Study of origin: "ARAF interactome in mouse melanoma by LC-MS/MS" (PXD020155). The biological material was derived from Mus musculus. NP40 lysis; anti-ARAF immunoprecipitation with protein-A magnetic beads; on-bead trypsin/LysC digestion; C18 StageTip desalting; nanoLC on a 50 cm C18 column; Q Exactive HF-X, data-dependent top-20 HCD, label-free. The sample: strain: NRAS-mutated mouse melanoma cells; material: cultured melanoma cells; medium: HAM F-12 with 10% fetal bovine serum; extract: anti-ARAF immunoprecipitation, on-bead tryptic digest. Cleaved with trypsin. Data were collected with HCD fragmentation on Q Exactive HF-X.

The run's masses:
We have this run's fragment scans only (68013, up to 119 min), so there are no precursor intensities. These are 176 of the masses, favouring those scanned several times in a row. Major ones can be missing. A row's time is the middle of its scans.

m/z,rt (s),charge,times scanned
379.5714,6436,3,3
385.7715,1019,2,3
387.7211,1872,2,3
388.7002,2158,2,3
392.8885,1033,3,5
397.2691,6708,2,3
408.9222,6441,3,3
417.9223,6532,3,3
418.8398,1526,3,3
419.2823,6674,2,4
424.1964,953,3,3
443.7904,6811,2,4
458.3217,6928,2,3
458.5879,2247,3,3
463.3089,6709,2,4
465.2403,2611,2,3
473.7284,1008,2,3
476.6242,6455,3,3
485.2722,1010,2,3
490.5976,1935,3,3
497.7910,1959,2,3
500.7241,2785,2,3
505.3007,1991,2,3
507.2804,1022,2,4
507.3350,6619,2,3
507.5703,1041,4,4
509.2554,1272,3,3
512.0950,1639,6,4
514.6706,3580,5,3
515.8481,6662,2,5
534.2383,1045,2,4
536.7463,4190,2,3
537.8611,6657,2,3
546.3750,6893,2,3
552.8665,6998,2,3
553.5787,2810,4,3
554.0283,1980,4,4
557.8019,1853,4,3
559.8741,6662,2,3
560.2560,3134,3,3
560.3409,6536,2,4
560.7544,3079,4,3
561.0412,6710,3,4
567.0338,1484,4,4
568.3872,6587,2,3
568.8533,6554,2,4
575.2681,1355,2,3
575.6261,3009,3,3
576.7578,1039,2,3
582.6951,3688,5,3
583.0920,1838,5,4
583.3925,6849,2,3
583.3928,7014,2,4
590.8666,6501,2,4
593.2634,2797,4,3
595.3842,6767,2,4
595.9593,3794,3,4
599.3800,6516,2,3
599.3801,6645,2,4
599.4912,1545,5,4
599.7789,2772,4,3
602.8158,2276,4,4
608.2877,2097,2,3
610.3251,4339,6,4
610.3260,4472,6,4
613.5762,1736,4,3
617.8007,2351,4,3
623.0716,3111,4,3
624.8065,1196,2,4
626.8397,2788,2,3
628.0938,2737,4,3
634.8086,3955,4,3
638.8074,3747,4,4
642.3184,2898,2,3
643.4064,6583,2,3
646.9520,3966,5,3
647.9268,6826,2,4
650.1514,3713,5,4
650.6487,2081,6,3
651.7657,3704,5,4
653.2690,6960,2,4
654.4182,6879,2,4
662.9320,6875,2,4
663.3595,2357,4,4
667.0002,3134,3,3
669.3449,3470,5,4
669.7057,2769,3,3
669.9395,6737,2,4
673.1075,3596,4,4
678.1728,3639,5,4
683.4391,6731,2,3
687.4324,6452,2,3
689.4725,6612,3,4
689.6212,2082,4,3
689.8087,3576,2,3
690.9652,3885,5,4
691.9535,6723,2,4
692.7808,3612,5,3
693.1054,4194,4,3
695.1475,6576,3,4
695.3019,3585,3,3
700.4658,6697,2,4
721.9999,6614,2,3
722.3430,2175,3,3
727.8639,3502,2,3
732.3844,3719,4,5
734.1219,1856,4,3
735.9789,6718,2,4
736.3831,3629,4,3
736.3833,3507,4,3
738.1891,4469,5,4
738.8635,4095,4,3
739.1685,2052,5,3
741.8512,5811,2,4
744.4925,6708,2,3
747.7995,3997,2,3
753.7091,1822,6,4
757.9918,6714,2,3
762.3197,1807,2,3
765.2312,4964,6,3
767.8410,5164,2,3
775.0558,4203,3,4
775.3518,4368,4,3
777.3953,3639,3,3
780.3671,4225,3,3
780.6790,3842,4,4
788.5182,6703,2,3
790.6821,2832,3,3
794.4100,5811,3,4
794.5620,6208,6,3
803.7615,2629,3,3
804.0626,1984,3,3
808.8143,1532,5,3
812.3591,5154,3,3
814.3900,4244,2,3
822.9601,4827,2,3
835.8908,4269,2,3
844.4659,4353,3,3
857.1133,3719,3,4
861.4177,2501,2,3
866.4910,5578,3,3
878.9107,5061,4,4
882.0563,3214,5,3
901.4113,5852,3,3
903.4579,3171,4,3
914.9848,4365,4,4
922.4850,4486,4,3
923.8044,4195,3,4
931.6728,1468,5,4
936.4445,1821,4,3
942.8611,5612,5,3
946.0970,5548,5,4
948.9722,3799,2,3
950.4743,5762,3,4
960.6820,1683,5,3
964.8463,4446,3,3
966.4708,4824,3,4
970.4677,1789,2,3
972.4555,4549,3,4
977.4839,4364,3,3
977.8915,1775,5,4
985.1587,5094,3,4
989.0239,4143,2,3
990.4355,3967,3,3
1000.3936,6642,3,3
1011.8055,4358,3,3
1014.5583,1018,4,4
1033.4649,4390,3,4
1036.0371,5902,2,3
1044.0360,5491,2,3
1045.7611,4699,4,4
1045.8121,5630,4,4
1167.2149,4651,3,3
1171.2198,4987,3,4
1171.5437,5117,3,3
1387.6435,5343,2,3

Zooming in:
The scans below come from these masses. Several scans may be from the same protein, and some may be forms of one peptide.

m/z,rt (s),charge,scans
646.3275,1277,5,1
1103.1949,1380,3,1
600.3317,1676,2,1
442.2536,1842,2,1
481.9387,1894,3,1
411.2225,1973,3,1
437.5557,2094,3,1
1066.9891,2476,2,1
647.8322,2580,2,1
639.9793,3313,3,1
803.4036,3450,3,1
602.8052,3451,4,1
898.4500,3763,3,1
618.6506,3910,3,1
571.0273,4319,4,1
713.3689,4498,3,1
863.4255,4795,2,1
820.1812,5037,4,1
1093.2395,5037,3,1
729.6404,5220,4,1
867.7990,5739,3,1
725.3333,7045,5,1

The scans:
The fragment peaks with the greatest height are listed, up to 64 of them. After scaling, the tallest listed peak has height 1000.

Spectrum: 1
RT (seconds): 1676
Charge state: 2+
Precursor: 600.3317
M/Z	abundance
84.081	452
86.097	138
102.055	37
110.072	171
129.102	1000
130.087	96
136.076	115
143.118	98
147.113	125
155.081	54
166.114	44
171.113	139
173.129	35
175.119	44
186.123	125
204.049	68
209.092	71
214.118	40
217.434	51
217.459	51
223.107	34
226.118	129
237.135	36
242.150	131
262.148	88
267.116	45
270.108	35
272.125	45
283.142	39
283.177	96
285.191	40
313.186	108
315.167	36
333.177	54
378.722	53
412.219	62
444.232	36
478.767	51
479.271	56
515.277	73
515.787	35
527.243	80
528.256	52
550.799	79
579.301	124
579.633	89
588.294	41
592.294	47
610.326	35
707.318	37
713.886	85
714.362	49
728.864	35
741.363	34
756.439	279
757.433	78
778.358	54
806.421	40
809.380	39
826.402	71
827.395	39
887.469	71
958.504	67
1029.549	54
Top hit: VAAAMPVRAADK
Certainty: 0.99
Source protein: SNW domain-containing protein 1 (Snw1, Q9CSN1)
Interpreted peaks:
y1 +K 147.11
y3 +AD 333.18
y7 756.44
y7(2+) 378.72
y8 +M 887.47
y9 +A 958.50
y10 +A 1029.55
y10(2+) 515.28
y11(2+) +A 550.80
b2 +VA 171.11
b3 +A 242.15
b4 +A 313.19
b5 +M 444.23
y1-18 129.10
y1-17 130.09
y3-18 315.17
a2 143.12
a4 285.19
int. AAA 214.12
immonium K-17 84.08

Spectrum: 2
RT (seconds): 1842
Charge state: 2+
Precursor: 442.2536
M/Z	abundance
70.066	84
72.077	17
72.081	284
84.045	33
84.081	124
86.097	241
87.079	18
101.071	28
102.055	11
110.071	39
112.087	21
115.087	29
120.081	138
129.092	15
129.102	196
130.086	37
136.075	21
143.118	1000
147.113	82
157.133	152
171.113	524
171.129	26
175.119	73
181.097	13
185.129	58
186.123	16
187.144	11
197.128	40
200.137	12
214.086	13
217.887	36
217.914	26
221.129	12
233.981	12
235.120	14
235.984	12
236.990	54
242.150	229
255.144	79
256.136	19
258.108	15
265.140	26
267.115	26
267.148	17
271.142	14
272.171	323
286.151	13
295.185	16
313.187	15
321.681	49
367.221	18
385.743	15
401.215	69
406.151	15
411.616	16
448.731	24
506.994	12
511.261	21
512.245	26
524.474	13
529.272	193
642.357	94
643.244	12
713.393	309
Top hit: AVALQEPR
Certainty: 0.99
Source protein: La-related protein 4 (Larp4, Q8BWW4)
Interpreted peaks:
y1 +R 175.12
y2 +P 272.17
y3 +E 401.22
y4 +Q 529.27
y4(2+) 265.14
y5 +L 642.36
y5(2+) 321.68
y6 +A 713.39
b2 +AV 171.11
b3 +A 242.15
y2-17 255.14
y4-18 511.26
y4-17 512.25
y4-18(2+) 256.14
a2 143.12
int. AL-28 157.13
int. AL 185.13
int. QE 258.11
int. ALQ 313.19
immonium P 70.07
immonium V 72.08
immonium E-18 84.05
immonium L/I 86.10
immonium Q 101.07
immonium E 102.06
immonium R-17 112.09

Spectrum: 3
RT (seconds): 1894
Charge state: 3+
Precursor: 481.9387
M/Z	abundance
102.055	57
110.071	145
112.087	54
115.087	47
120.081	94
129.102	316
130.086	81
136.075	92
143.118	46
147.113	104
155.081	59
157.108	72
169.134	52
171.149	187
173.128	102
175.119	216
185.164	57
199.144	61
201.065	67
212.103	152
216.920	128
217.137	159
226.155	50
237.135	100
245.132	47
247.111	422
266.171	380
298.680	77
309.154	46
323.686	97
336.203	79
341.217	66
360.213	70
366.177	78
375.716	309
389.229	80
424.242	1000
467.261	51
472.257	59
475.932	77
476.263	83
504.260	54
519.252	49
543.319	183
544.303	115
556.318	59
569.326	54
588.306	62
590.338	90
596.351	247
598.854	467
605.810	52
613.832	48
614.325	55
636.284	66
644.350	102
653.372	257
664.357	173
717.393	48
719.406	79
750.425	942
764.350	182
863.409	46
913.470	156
Top hit: VTRAQIEDSLRR
Certainty: 0.90
Source protein: Coiled-coil domain-containing protein 124 (Ccdc124, Q9D8X2)
Interpreted peaks:
y1 +R 175.12
y4(2+) +SLR 266.17
y5(2+) +D 323.69
b5 556.32
b8 +IED 913.47
y1-18 157.11
y10-17(2+) 613.83
y11-17(2+) 664.36
a2 173.13
prec-18(3+) 475.93
prec-17(3+) 476.26
immonium E 102.06
immonium R-17 112.09
Apparently also in the isolation window: GGPPGPPINR [z=2] - b3 212.10, b4 309.15, b5 366.18, y5 596.35, y6 653.37, y7 750.43

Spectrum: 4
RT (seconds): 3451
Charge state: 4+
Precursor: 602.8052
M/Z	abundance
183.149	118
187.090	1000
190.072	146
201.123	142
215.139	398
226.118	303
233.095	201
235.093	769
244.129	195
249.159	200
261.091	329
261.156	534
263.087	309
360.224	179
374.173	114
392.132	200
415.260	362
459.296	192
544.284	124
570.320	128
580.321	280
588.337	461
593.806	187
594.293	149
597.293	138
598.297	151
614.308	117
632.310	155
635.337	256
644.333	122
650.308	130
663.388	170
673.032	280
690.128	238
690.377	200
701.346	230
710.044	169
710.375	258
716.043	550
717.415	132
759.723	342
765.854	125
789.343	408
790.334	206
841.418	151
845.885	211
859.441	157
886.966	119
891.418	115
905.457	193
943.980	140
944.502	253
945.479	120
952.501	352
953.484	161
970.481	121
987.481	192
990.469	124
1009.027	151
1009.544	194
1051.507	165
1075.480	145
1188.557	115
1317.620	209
Top hit: MMEIMTREVQTNDLKEVVNK
Certainty: 0.99
Source protein: Small ribosomal subunit protein eS1 (Rps3a, P97351)
Interpreted peaks:
y2 +NK 261.16
y3 +V 360.22
y4 +V 459.30
y5 +E 588.34
y7(2+) +LK 415.26
y10(2+) +TND 580.32
y15(2+) 886.97
y16(2+) +M 952.50
y16(3+) 635.34
y17(2+) +I 1009.03
y17(3+) 673.03
y18(3+) +E 716.04
y19(3+) +M 759.72
b2 +MM 263.09
b3 +E 392.13
y2-17 244.13
y5-18 570.32
y16-17(2+) 943.98
a2 235.09
prec-18(4+) 598.30
int. MT 233.10
int. ME 261.09
int. MEI 374.17

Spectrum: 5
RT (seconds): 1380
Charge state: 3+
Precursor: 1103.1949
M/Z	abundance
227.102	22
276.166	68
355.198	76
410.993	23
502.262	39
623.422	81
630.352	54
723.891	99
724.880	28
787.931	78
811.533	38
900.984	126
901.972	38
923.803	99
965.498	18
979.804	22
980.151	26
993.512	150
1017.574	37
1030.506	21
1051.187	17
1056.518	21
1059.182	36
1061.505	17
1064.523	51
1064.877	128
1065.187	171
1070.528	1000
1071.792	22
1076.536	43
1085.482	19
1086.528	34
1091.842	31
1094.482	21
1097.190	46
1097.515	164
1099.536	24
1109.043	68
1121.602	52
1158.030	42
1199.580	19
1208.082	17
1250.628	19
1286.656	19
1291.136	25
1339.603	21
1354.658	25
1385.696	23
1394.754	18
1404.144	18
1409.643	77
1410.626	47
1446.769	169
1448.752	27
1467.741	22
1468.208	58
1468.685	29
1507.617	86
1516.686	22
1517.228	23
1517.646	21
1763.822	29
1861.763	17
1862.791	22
Top hit: SNAVS[Phospho]PTRNEENGAPEKPVEKPHEKPETR
Certainty: 0.70
Competing matches: S[Phospho]NAVSPTRNEENGAPEKPVEKPHEKPETR, probability 0.05; another sequence or form, probability 0.25
Source protein: La-related protein 4 (Larp4, Q8BWW4), if the peptide is right
Interpreted peaks for the first candidate:
y2 +TR 276.17
y4 +PE 502.26
y5 +K 630.35
y8 +PHE 993.51
y9 +K 1121.60
y10 +E 1250.63
y12 +PV 1446.77
y12(2+) 723.89
y13(2+) +K 787.93
y15(2+) +PE 900.98
y21(2+) 1208.08
y25(2+) 1468.69
b14 1507.62
b21(2+) 1158.03
b24(2+) +PHE 1339.60
b27(2+) +KPE 1516.69
y21-17(2+) 1199.58
b14-98 1409.64
b17-98 1763.82
b20-17(2+) 1085.48
b21-98(2+) 1109.04
b25-98(2+) 1354.66
b27-98(2+) 1467.74
prec-98(3+) 1070.53
prec-18(3+) 1097.19
prec-17(3+) 1097.52
int. PE 227.10
int. PEK 355.20

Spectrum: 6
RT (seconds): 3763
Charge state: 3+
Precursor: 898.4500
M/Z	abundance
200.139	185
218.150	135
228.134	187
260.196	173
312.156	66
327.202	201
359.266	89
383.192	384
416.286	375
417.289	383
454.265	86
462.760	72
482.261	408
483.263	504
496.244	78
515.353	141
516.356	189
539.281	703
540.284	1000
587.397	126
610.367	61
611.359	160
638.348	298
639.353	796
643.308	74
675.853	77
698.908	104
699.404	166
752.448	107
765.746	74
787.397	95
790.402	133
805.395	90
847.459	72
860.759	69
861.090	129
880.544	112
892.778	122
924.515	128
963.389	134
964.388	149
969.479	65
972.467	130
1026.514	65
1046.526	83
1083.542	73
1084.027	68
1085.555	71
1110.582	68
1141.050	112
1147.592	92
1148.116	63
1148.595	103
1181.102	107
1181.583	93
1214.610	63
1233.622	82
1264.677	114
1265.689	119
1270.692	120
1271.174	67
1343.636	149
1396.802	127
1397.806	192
Top hit: INGKDSIEKEHVEEISELFYDAK
Certainty: 0.99
Source protein: RuvB-like 1 (Ruvbl1, P60122)
Interpreted peaks:
y2 +AK 218.15
y4 +YD 496.24
y5 +F 643.31
y8 +SEL 972.47
y9 +I 1085.56
y10 +E 1214.61
y11 +E 1343.64
y18(2+) 1083.54
y19(2+) +D 1141.05
y21(2+) +GK 1233.62
y22(3+) +N 860.76
b2 +IN 228.13
b12(2+) 675.85
b17(2+) 969.48
b20(2+) +LFY 1181.10
a2 200.14
prec-17(3+) 892.78
y22(3+) M+1 861.09

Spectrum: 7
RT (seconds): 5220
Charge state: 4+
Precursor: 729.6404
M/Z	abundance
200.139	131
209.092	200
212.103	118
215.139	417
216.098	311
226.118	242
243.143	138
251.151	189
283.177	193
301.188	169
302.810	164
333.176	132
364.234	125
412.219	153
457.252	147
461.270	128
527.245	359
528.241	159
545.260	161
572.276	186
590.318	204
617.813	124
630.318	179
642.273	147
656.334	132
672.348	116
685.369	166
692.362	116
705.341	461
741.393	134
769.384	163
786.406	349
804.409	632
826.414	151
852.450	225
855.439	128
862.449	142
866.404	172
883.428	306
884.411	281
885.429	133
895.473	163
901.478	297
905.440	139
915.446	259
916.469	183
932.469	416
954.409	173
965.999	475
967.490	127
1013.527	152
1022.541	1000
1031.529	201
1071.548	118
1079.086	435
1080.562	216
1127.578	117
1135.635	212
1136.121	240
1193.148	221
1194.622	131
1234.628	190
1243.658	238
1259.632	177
Top hit: LTTNTDLILEVLRSSPMVQVDEKGEK
Certainty: 0.99
Source protein: La-related protein 4 (Larp4, Q8BWW4)
Interpreted peaks:
y3 +GEK 333.18
y4 +K 461.27
y5 +E 590.32
y6 +D 705.34
y7 +V 804.41
y8 +Q 932.47
y9 +V 1031.53
y11 +PM 1259.63
y11(2+) 630.32
y16(2+) 901.48
y17(2+) +E 966.00
y18(2+) +L 1022.54
y19(2+) +I 1079.09
y20(2+) +L 1135.64
y21(2+) +D 1193.15
y22(2+) +T 1243.66
b2 +LT 215.14
y7-18 786.41
y8-17 915.45
y9-18 1013.53
b4-18 412.22
b8-17 855.44
int. TN 216.10

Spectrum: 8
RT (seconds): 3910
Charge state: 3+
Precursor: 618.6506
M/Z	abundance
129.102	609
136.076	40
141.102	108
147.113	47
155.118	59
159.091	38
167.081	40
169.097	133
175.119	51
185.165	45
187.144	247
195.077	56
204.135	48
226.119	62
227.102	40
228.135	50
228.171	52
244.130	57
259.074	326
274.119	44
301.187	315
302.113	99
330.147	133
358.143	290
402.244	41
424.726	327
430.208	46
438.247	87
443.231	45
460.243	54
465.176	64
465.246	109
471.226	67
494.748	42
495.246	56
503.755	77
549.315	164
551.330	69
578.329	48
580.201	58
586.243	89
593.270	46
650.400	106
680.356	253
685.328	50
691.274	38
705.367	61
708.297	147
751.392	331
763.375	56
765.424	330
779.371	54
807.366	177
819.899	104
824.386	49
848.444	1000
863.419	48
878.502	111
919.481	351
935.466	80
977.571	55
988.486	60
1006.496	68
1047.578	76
Top hit: KDWYDVKAPAMFNIR
Certainty: 0.99
Source protein: Small ribosomal subunit protein eS1 (Rps3a, P97351)
Interpreted peaks:
y1 +R 175.12
y3 +NI 402.24
y4 +F 549.32
y5 +M 680.36
y6 +A 751.39
y7 +P 848.44
y7(2+) 424.73
y8 +A 919.48
y8(2+) 460.24
y9 +K 1047.58
y14(2+) 863.42
b2 +KD 244.13
b3 +W 430.21
b4 +Y 593.27
b5 +D 708.30
b6 +V 807.37
b7 +K 935.47
b8 +A 1006.50
b8(2+) 503.76
b2-18 226.12
b2-17 227.10
b5-17 691.27
b8-18 988.49
b8-18(2+) 494.75
b8-17(2+) 495.25
a6 779.37
int. AP-28 141.10
int. AP 169.10
int. NI 228.14
int. VK 228.17
int. DW-28 274.12
int. DW 302.11
int. DWY 465.18
int. DWYD 580.20
immonium Y 136.08
immonium W 159.09

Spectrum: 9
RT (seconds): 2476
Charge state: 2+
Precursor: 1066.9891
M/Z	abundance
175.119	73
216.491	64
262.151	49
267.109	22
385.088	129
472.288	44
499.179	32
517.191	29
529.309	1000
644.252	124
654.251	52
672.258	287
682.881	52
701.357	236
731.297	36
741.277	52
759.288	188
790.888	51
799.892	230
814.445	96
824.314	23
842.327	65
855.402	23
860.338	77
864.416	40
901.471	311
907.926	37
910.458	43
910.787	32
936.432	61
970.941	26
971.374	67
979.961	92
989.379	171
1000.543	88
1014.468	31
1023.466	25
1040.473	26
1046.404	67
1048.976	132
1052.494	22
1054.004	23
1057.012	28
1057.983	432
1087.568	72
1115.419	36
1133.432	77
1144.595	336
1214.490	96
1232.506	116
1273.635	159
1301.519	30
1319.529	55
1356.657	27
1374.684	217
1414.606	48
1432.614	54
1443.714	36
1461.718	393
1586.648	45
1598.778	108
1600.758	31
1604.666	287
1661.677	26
Top hit: SSSGSEHSTEGSVSLGDGPLSR
Certainty: 0.99
Source protein: La-related protein 4 (Larp4, Q8BWW4)
Interpreted peaks:
y1 +R 175.12
y2 +S 262.15
y4 +PL 472.29
y5 +G 529.31
y7 +GD 701.36
y8 +L 814.45
y9 +S 901.47
y10 +V 1000.54
y11 +S 1087.57
y12 +G 1144.60
y13 +E 1273.64
y14 +T 1374.68
y15 +S 1461.72
y16 +H 1598.78
y16(2+) 799.89
y17(2+) +E 864.42
y18(2+) +S 907.93
y20(2+) +SG 979.96
y21(2+) +S 1023.47
b7 672.26
b8 +S 759.29
b9 +T 860.34
b10 +E 989.38
b11 +G 1046.40
b12 +S 1133.43
b13 +V 1232.51
b14 +S 1319.53
b15 +L 1432.61
b17 +GD 1604.67
b18 +G 1661.68
y15-18 1443.71
y16-18(2+) 790.89
y17-18(2+) 855.40
y21-18(2+) 1014.47
b6-18 517.19
b7-18 654.25
b8-18 741.28
b9-18 842.33
b10-18 971.37
b12-18 1115.42
b13-18 1214.49
b14-18 1301.52
b15-18 1414.61
b17-18 1586.65
a8 731.30
prec-18(2+) 1057.98
int. EH 267.11

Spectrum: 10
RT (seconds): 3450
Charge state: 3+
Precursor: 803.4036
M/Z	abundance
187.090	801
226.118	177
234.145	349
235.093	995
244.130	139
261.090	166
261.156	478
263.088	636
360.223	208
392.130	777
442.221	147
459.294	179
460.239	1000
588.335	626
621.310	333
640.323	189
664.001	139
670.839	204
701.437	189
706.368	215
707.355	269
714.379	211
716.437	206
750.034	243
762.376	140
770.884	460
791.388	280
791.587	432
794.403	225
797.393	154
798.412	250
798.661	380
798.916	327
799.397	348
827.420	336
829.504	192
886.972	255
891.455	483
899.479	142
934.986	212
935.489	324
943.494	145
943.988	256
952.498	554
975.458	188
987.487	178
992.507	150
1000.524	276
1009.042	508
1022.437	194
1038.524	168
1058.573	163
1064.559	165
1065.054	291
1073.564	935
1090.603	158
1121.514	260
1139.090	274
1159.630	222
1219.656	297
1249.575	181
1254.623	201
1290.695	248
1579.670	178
The same neutral mass as scan 4, in a different charge state and at about the same time. Recurring here: that scan's b3, y2, y3, y4, y5, y15(2+), y16(2+) and y17(2+).
Top hit: MMEIMTREVQTNDLKEVVNK
Certainty: 0.99
Source protein: Small ribosomal subunit protein eS1 (Rps3a, P97351)
Interpreted peaks:
y2 +NK 261.16
y3 +V 360.22
y4 +V 459.29
y5 +E 588.34
y6 +K 716.44
y7 +L 829.50
y9 +ND 1058.57
y10 +T 1159.63
y15(2+) 886.97
y16(2+) +M 952.50
y17(2+) +I 1009.04
y18(2+) +E 1073.56
y19(2+) +M 1139.09
b2 +MM 263.09
b3 +E 392.13
b8 1022.44
b9 +V 1121.51
b10 +Q 1249.58
b13 +TND 1579.67
b16(2+) +LKE 975.46
y2-17 244.13
y16-18(2+) 943.49
y16-17(2+) 943.99
y17-17(2+) 1000.52
y18-18(2+) 1064.56
y18-17(2+) 1065.05
a2 235.09
prec-18(3+) 797.39
int. ME 261.09

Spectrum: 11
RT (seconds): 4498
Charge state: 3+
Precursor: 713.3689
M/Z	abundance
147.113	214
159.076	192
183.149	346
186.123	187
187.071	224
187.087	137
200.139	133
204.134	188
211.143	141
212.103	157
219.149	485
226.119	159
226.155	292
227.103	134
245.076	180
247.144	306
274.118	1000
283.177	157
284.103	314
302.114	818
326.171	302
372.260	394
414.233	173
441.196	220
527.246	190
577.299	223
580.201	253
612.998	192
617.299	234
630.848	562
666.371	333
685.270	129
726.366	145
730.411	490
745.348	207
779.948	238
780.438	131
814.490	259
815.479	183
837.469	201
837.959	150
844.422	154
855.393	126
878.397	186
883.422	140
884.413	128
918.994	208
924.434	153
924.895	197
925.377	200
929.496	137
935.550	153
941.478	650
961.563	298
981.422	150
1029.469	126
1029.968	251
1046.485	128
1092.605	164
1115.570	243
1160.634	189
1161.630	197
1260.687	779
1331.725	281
Top hit: DWYDVKAPAMFNIRNIGK
Certainty: 0.99
Source protein: Small ribosomal subunit protein eS1 (Rps3a, P97351)
Interpreted peaks:
y1 +K 147.11
y2 +G 204.13
y7 814.49
y8 +F 961.56
y9 +M 1092.61
y11 +PA 1260.69
y11(2+) 630.85
y12 +A 1331.73
y12(2+) 666.37
y13(2+) +K 730.41
y14(2+) +V 779.95
y15(2+) +D 837.47
y16(2+) +Y 918.99
y16(3+) 613.00
b2 +DW 302.11
b4 +YD 580.20
b7 +VKA 878.40
b9 +PA 1046.49
y2-18 186.12
y4-17 414.23
b2-18 284.10
b9-17 1029.47
a2 274.12
int. KA 200.14

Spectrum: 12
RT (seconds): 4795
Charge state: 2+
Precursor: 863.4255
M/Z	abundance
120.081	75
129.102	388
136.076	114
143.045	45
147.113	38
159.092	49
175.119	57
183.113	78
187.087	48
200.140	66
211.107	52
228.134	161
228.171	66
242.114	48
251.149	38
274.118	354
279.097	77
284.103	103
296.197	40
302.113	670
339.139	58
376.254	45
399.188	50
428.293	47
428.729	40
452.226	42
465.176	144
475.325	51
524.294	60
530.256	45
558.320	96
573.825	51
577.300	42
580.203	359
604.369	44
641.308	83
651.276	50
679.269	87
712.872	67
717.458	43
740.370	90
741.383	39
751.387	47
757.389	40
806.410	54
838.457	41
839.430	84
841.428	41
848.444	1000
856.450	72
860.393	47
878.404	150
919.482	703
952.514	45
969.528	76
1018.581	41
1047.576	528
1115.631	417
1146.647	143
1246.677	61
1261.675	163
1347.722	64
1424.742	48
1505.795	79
Against scan 8, this peptide measures about 128.09 Da lighter. The peaks in common include scan 8's y1, y6, y7, y8 and y9. Moved by the same mass: scan 8's b3 to 302.11 (b2 here), b4 to 465.18 (b3 here), b5 to 580.20 (b4 here), b6 to 679.27 (b5 here), b8 to 878.40 (b7 here).
Top hit: DWYDVKAPAMFNIR
Certainty: 0.99
Source protein: Small ribosomal subunit protein eS1 (Rps3a, P97351)
Interpreted peaks:
y1 +R 175.12
y6 751.39
y7 +P 848.44
y8 +A 919.48
y9 +K 1047.58
y9(2+) 524.29
y10 +V 1146.65
y10(2+) 573.83
y11 +D 1261.68
y12 +Y 1424.74
y12(2+) 712.87
b2 +DW 302.11
b3 +Y 465.18
b4 +D 580.20
b5 +V 679.27
b7 +KA 878.40
b2-18 284.10
b7-18 860.39
a2 274.12
a5 651.28
int. KA 200.14
int. NI 228.13
int. VK 228.17
int. YD 279.10
immonium F 120.08
immonium Y 136.08
immonium W 159.09

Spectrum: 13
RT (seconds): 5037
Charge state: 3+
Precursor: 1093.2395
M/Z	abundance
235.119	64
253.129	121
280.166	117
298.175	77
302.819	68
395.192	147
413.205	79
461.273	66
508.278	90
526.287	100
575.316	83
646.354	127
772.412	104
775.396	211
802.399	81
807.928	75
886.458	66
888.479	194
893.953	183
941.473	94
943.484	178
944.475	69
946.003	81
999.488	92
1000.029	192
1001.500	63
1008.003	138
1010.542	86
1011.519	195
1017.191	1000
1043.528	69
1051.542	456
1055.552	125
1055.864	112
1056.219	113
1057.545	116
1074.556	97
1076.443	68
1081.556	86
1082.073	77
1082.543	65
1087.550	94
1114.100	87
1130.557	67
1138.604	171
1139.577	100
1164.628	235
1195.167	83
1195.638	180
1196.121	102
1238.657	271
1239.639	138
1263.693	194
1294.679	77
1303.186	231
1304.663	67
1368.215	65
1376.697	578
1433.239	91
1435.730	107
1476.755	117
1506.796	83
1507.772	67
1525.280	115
Top hit: LDPSIFESLQKERVEAGDVIYIEANSGAVK
Certainty: 0.99
Source protein: RuvB-like 1 (Ruvbl1, P60122)
Interpreted peaks:
y5 461.27
y6 +N 575.32
y7 +A 646.35
y8 +E 775.40
y9 +I 888.48
y10 +Y 1051.54
y11 +I 1164.63
y12 +V 1263.69
y14 +GD 1435.73
y15 +A 1506.80
y18(2+) +RVE 946.00
y20(2+) +KE 1074.56
y21(2+) +Q 1138.60
y23(2+) +SL 1238.66
y24(2+) +E 1303.19
y25(2+) +F 1376.70
y26(2+) +I 1433.24
y27(2+) +S 1476.76
y28(2+) +P 1525.28
b4 413.21
b5 +I 526.29
b7 +FE 802.40
b10 +SLQ 1130.56
b13(2+) +KER 772.41
b15(2+) +VE 886.46
b18(2+) +AGD 1008.00
b19(2+) +V 1057.55
b20(2+) +I 1114.10
b21(2+) +Y 1195.64
y19-18(2+) 1001.50
y24-17(2+) 1294.68
y25-17(2+) 1368.22
b4-18 395.19
b5-18 508.28
b17-18(2+) 941.47
b18-17(2+) 999.49
b28-18(2+) 1507.77
a3 298.18
prec-17(3+) 1087.55

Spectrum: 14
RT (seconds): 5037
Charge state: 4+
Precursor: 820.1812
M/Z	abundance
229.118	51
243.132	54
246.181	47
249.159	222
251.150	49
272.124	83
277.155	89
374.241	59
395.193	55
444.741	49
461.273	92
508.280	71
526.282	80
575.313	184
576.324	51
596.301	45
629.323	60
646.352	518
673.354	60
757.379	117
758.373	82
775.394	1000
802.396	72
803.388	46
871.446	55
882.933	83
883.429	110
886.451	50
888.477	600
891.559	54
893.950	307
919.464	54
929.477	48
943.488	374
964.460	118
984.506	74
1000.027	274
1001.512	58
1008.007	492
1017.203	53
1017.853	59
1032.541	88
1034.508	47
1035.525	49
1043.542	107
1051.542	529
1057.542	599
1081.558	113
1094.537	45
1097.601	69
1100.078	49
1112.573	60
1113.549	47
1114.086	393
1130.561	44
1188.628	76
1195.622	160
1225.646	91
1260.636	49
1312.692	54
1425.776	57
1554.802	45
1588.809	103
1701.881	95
The same neutral mass as scan 13, in a different charge state and at about the same time. Shared peaks include that scan's b20(2+), b21(2+), y5, y6, y7, y8, y9 and y10.
Top hit: LDPSIFESLQKERVEAGDVIYIEANSGAVK
Certainty: 0.99
Source protein: RuvB-like 1 (Ruvbl1, P60122)
Interpreted peaks:
y2 +VK 246.18
y4 +GA 374.24
y5 +S 461.27
y6 +N 575.31
y7 +A 646.35
y8 +E 775.39
y9 +I 888.48
y9(2+) 444.74
y10 +Y 1051.54
y28(3+) 1017.20
b2 +LD 229.12
b5 +PSI 526.28
b6 +F 673.35
b7 +E 802.40
b10 +SLQ 1130.56
b18(2+) 1008.01
b19(2+) +V 1057.54
b20(2+) +I 1114.09
b21(2+) +Y 1195.62
y7-17 629.32
y8-18 757.38
y8-17 758.37
y9-17 871.45
y10-17 1034.51
y19-18(2+) 1001.51
b4-18 395.19
b5-18 508.28
b9-18 984.51
b10-18 1112.57
b10-17 1113.55
int. IE 243.13
int. IY-28 249.16
int. GDV 272.12
int. IY 277.16

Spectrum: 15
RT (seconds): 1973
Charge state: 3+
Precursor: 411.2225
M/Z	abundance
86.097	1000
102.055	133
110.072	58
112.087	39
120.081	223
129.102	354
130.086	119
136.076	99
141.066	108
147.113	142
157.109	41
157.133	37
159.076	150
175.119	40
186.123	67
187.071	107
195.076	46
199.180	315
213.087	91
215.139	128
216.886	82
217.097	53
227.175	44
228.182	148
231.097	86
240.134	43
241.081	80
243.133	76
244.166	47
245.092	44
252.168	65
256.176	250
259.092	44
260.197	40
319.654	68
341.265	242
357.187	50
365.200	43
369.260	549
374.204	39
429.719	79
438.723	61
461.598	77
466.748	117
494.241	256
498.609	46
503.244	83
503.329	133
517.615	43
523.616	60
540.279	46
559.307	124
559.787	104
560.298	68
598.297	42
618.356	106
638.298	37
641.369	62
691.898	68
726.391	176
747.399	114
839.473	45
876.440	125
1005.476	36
Top hit: LLEEEDSRLK
Certainty: 0.99
Source protein: Coiled-coil domain-containing protein 124 (Ccdc124, Q9D8X2)
Interpreted peaks:
y1 +K 147.11
y2 +L 260.20
y4 +SR 503.33
y4(2+) 252.17
y5 +D 618.36
y6 +E 747.40
y6(2+) 374.20
y7 +E 876.44
y7(2+) 438.72
y8 +E 1005.48
y8(2+) 503.24
y9(2+) +L 559.79
b2 +LL 227.18
y1-18 129.10
y1-17 130.09
y6-18(2+) 365.20
y7-18(2+) 429.72
y8-18(2+) 494.24
a2 199.18
immonium L/I 86.10
immonium E 102.06
immonium R-17 112.09

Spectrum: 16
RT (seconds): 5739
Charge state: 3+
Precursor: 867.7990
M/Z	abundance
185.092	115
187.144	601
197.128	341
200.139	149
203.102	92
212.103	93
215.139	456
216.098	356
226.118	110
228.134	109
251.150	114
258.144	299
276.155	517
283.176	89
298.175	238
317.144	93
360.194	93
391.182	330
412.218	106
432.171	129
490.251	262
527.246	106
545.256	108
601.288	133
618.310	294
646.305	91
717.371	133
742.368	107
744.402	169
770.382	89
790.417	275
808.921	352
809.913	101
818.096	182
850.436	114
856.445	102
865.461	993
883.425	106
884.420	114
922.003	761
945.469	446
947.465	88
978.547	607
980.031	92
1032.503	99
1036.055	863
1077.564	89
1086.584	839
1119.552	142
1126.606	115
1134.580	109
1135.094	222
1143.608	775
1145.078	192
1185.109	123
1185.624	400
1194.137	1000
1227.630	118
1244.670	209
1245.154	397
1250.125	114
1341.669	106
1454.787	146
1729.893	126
Against scan 7, the neutral mass is about 314.16 Da lighter. Recurring here: scan 7's b2. Moved by the same mass: that scan's y5 to 276.16 (y2 here), y6 to 391.18 (y3 here), y7 to 490.25 (y4 here), y8 to 618.31 (y5 here), y9 to 717.37 (y6 here).
Top hit: LTTNTDLILEVLRSSPMVQVDEK
Certainty: 0.99
Source protein: La-related protein 4 (Larp4, Q8BWW4)
Interpreted peaks:
y2 +EK 276.16
y3 +D 391.18
y4 +V 490.25
y5 +Q 618.31
y6 +V 717.37
y8 +PM 945.47
y9 +S 1032.50
y13(2+) 744.40
y14(2+) +E 808.92
y15(2+) +L 865.46
y16(2+) +I 922.00
y17(2+) +L 978.55
y18(2+) +D 1036.06
y19(2+) +T 1086.58
y20(2+) +N 1143.61
y21(2+) +T 1194.14
b2 +LT 215.14
b6 646.31
y2-18 258.14
y5-17 601.29
y20-17(2+) 1135.09
y21-17(2+) 1185.62
b2-18 197.13
b3-18 298.18
b4-18 412.22
b7-17 742.37
a2 187.14
int. SP 185.09
int. VQ-28 200.14
int. TT 203.10
int. TN 216.10
int. VQ 228.13
int. TTN 317.14
int. TNTD 432.17

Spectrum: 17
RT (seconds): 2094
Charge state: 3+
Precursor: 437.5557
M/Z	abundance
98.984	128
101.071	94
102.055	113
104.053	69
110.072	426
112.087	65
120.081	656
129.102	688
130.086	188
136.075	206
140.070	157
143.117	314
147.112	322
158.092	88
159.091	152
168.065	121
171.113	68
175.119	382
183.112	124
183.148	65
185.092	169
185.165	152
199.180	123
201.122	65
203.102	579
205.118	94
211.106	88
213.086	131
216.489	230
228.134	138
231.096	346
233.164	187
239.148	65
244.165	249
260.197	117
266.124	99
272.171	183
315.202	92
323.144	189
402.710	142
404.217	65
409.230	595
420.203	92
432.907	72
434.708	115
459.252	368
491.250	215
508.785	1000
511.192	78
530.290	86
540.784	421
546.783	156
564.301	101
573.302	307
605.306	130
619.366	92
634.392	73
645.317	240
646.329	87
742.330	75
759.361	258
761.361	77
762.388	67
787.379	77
Top hit: TEVLM[Oxidation]ENFRR
Certainty: 0.99
Source protein: RuvB-like 1 (Ruvbl1, P60122)
Interpreted peaks:
y1 +R 175.12
y6(2+) 434.71
y7(2+) +L 491.25
y8(2+) +V 540.78
y9(2+) +E 605.31
b2 +TE 231.10
y1-17 158.09
y6-64(2+) 402.71
y7-64(2+) 459.25
y8-64(2+) 508.79
b2-18 213.09
a2 203.10
immonium E 102.06
immonium M 104.05
immonium R-17 112.09
immonium F 120.08

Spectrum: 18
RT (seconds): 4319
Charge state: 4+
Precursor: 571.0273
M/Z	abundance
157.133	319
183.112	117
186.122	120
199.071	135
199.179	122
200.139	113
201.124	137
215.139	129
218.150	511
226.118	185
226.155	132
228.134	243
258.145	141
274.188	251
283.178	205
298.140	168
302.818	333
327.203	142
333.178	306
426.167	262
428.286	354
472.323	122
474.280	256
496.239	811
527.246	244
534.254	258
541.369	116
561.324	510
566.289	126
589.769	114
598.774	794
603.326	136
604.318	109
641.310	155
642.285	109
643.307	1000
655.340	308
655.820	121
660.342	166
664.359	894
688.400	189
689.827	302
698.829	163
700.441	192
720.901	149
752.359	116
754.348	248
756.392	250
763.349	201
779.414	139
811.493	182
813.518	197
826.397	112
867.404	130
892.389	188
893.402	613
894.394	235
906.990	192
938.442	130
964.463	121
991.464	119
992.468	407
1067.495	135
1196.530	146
Against scan 6, the neutral mass is about 412.25 Da lighter. The peaks in common include that scan's y2, y4 and y5. Shifted by that mass, divided by the ion's charge: that scan's b17(2+) to 763.35 (b13(2+) here).
Top hit: DSIEKEHVEEISELFYDAK
Certainty: 0.99
Source protein: RuvB-like 1 (Ruvbl1, P60122)
Interpreted peaks:
y2 +AK 218.15
y3 +D 333.18
y4 +Y 496.24
y5 +F 643.31
y6 +L 756.39
b8 938.44
b9 +E 1067.50
b9(2+) 534.25
b10 +E 1196.53
b10(2+) 598.77
b12(2+) +IS 698.83
b13(2+) +E 763.35
y2-18 200.14
y2-17 201.12
b3-18 298.14
b10-18(2+) 589.77
b12-18(2+) 689.83
b13-18(2+) 754.35
int. FYD 426.17

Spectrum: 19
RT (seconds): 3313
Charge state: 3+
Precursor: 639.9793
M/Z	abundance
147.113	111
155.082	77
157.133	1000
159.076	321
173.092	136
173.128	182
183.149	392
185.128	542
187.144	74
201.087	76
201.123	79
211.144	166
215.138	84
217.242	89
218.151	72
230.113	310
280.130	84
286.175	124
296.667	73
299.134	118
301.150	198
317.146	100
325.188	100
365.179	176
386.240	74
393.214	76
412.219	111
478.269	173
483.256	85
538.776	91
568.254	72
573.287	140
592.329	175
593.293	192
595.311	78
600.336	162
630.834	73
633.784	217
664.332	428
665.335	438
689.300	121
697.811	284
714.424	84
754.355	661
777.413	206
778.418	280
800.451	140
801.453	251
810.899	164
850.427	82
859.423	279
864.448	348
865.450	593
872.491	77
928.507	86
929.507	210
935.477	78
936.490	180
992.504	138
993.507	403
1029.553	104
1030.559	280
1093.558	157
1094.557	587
Top hit: EAPILQMEQNGDFGRGR
Certainty: 0.90
Source protein: La-related protein 4 (Larp4, Q8BWW4)
Interpreted peaks:
y5 592.33
y5(2+) 296.67
y11(2+) 633.78
y12(2+) +Q 697.81
y13(2+) +L 754.36
y14(2+) +I 810.90
y15(2+) +P 859.42
y15(3+) 573.29
b2 +EA 201.09
y12-17(2+) 689.30
y15-18(2+) 850.43
b3-18 280.13
b4-18 393.21
a2 173.09
Apparently also in the isolation window: AITGASLADIM[Oxidation]AK [z=2] - y1 147.11, b2 185.13, y2 218.15, b3 286.18, y4 478.27, y5 593.29, y6 664.33, y7 777.41, y8 864.45, y9 935.48, y10 992.50, y11 1093.56

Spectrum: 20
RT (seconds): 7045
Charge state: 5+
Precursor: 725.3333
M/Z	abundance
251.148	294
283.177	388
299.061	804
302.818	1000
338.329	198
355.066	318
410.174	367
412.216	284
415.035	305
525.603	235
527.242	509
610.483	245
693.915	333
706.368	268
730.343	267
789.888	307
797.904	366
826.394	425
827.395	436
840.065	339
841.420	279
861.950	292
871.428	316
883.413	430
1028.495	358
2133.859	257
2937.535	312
Top hit: none found

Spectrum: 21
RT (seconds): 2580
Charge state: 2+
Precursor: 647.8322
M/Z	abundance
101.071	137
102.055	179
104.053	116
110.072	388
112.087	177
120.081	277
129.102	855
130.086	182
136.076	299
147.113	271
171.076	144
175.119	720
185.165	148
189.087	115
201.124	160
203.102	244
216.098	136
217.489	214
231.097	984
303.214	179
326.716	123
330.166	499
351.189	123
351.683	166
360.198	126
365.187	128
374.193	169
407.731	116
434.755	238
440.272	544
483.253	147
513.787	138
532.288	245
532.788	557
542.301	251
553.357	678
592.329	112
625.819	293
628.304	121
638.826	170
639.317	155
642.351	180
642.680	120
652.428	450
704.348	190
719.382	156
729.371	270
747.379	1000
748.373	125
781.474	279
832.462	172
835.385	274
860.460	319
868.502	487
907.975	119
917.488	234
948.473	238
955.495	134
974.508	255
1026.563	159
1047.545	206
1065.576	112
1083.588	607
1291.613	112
Against scan 17, the neutral mass is about 16.00 Da lighter. Recurring here: that scan's b2 and y1. Shifted by that mass, divided by the ion's charge: scan 17's y7(2+) to 483.25, y8(2+) to 532.79.
Top hit: TEVLMENFRR
Certainty: 0.90
Source protein: RuvB-like 1 (Ruvbl1, P60122)
Interpreted peaks:
y1 +R 175.12
y4 +NFR 592.33
y7(2+) +LME 483.25
y8(2+) +V 532.79
b2 +TE 231.10
b3 +V 330.17
y5-17 704.35
y6-17 835.39
y7-17 948.47
y8-17 1047.55
a2 203.10
prec-18(2+) 638.83
prec-17(2+) 639.32
immonium E 102.06
immonium M 104.05
immonium R-17 112.09
immonium F 120.08
Apparently also in the isolation window: FRLDNTLGGTSEVIHRK [z=3] - y1 147.11, y2 303.21, y3 440.27, b4 532.29, y4 553.36, y5 652.43, b6 747.38, y6 781.47, b7 860.46, y7 868.50, b8 917.49, b9 974.51, y9 1026.56, y10 1083.59

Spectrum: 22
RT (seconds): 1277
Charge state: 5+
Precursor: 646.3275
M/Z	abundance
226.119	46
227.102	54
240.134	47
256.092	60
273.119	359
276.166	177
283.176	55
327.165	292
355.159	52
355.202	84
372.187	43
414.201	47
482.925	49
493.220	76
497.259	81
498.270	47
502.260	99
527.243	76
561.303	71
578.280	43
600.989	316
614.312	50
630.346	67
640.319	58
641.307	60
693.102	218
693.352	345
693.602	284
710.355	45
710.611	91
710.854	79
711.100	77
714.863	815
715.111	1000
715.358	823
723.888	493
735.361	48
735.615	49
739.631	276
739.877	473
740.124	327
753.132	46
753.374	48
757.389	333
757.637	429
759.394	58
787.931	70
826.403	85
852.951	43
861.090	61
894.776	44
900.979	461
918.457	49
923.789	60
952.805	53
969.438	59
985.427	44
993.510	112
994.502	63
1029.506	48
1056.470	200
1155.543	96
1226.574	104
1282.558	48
Top hit: SNAVSPTRNEENGAPEKPVEKPHEKPETR
Certainty: 0.90
Source protein: La-related protein 4 (Larp4, Q8BWW4)
Interpreted peaks:
y2 +TR 276.17
y4 +PE 502.26
y5 +K 630.35
y6 +E 759.39
y8 +PH 993.51
y8(2+) 497.26
y9(2+) +K 561.30
y12(2+) +PVE 723.89
y12(3+) 482.93
y13(2+) +K 787.93
y15(2+) +PE 900.98
y15(3+) 600.99
y24(3+) 923.79
y25(3+) +S 952.81
b3 +SNA 273.12
b4 +V 372.19
b3-17 256.09
b4-17 355.16
b12-17 1282.56
b23-17(2+) 1226.57
int. GAP 226.12

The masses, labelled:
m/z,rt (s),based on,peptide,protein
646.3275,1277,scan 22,SNAVSPTRNEENGAPEKPVEKPHEKPETR,Larp4
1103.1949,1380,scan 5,SNAVS[Phospho]PTRNEENGAPEKPVEKPHEKPETR (uncertain),"Larp4, if the peptide is right"
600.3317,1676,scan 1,VAAAMPVRAADK,Snw1
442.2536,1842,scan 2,AVALQEPR,Larp4
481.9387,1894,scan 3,VTRAQIEDSLRR,Ccdc124
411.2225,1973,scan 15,LLEEEDSRLK,Ccdc124
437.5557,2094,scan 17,TEVLM[Oxidation]ENFRR,Ruvbl1
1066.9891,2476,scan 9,SSSGSEHSTEGSVSLGDGPLSR,Larp4
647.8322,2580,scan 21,TEVLMENFRR,Ruvbl1
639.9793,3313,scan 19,EAPILQMEQNGDFGRGR,Larp4
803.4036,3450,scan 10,MMEIMTREVQTNDLKEVVNK,Rps3a
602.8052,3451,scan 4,MMEIMTREVQTNDLKEVVNK,Rps3a
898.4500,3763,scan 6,INGKDSIEKEHVEEISELFYDAK,Ruvbl1
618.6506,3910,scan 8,KDWYDVKAPAMFNIR,Rps3a
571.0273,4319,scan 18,DSIEKEHVEEISELFYDAK,Ruvbl1
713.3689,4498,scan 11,DWYDVKAPAMFNIRNIGK,Rps3a
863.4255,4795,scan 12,DWYDVKAPAMFNIR,Rps3a
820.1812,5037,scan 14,LDPSIFESLQKERVEAGDVIYIEANSGAVK,Ruvbl1
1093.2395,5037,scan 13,LDPSIFESLQKERVEAGDVIYIEANSGAVK,Ruvbl1
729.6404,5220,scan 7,LTTNTDLILEVLRSSPMVQVDEKGEK,Larp4
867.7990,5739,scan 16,LTTNTDLILEVLRSSPMVQVDEK,Larp4
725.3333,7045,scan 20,not assigned,-

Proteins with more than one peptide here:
- Scans 2, 7, 9, 16, 19 and 22: 6 peptides of La-related protein 4 (Larp4, Q8BWW4). These scans cover residues 162-187, 376-397, 424-440, 603-610 and 638-666 of its 719 residues. Scan 5 may belong here too.
- Scans 3 and 15: 2 peptides of Coiled-coil domain-containing protein 124 (Ccdc124, Q9D8X2). These scans cover residues 73-82 and 94-105 of its 217 residues.
- Scans 4, 8, 10, 11 and 12: 4 peptides of Small ribosomal subunit protein eS1 (Rps3a, P97351). These scans cover residues 28-46 and 168-187 of its 264 residues.
- Scans 6, 13, 14, 17, 18 and 21: 4 peptides of RuvB-like 1 (Ruvbl1, P60122). These scans cover residues 109-118, 172-201 and 419-441 of its 456 residues.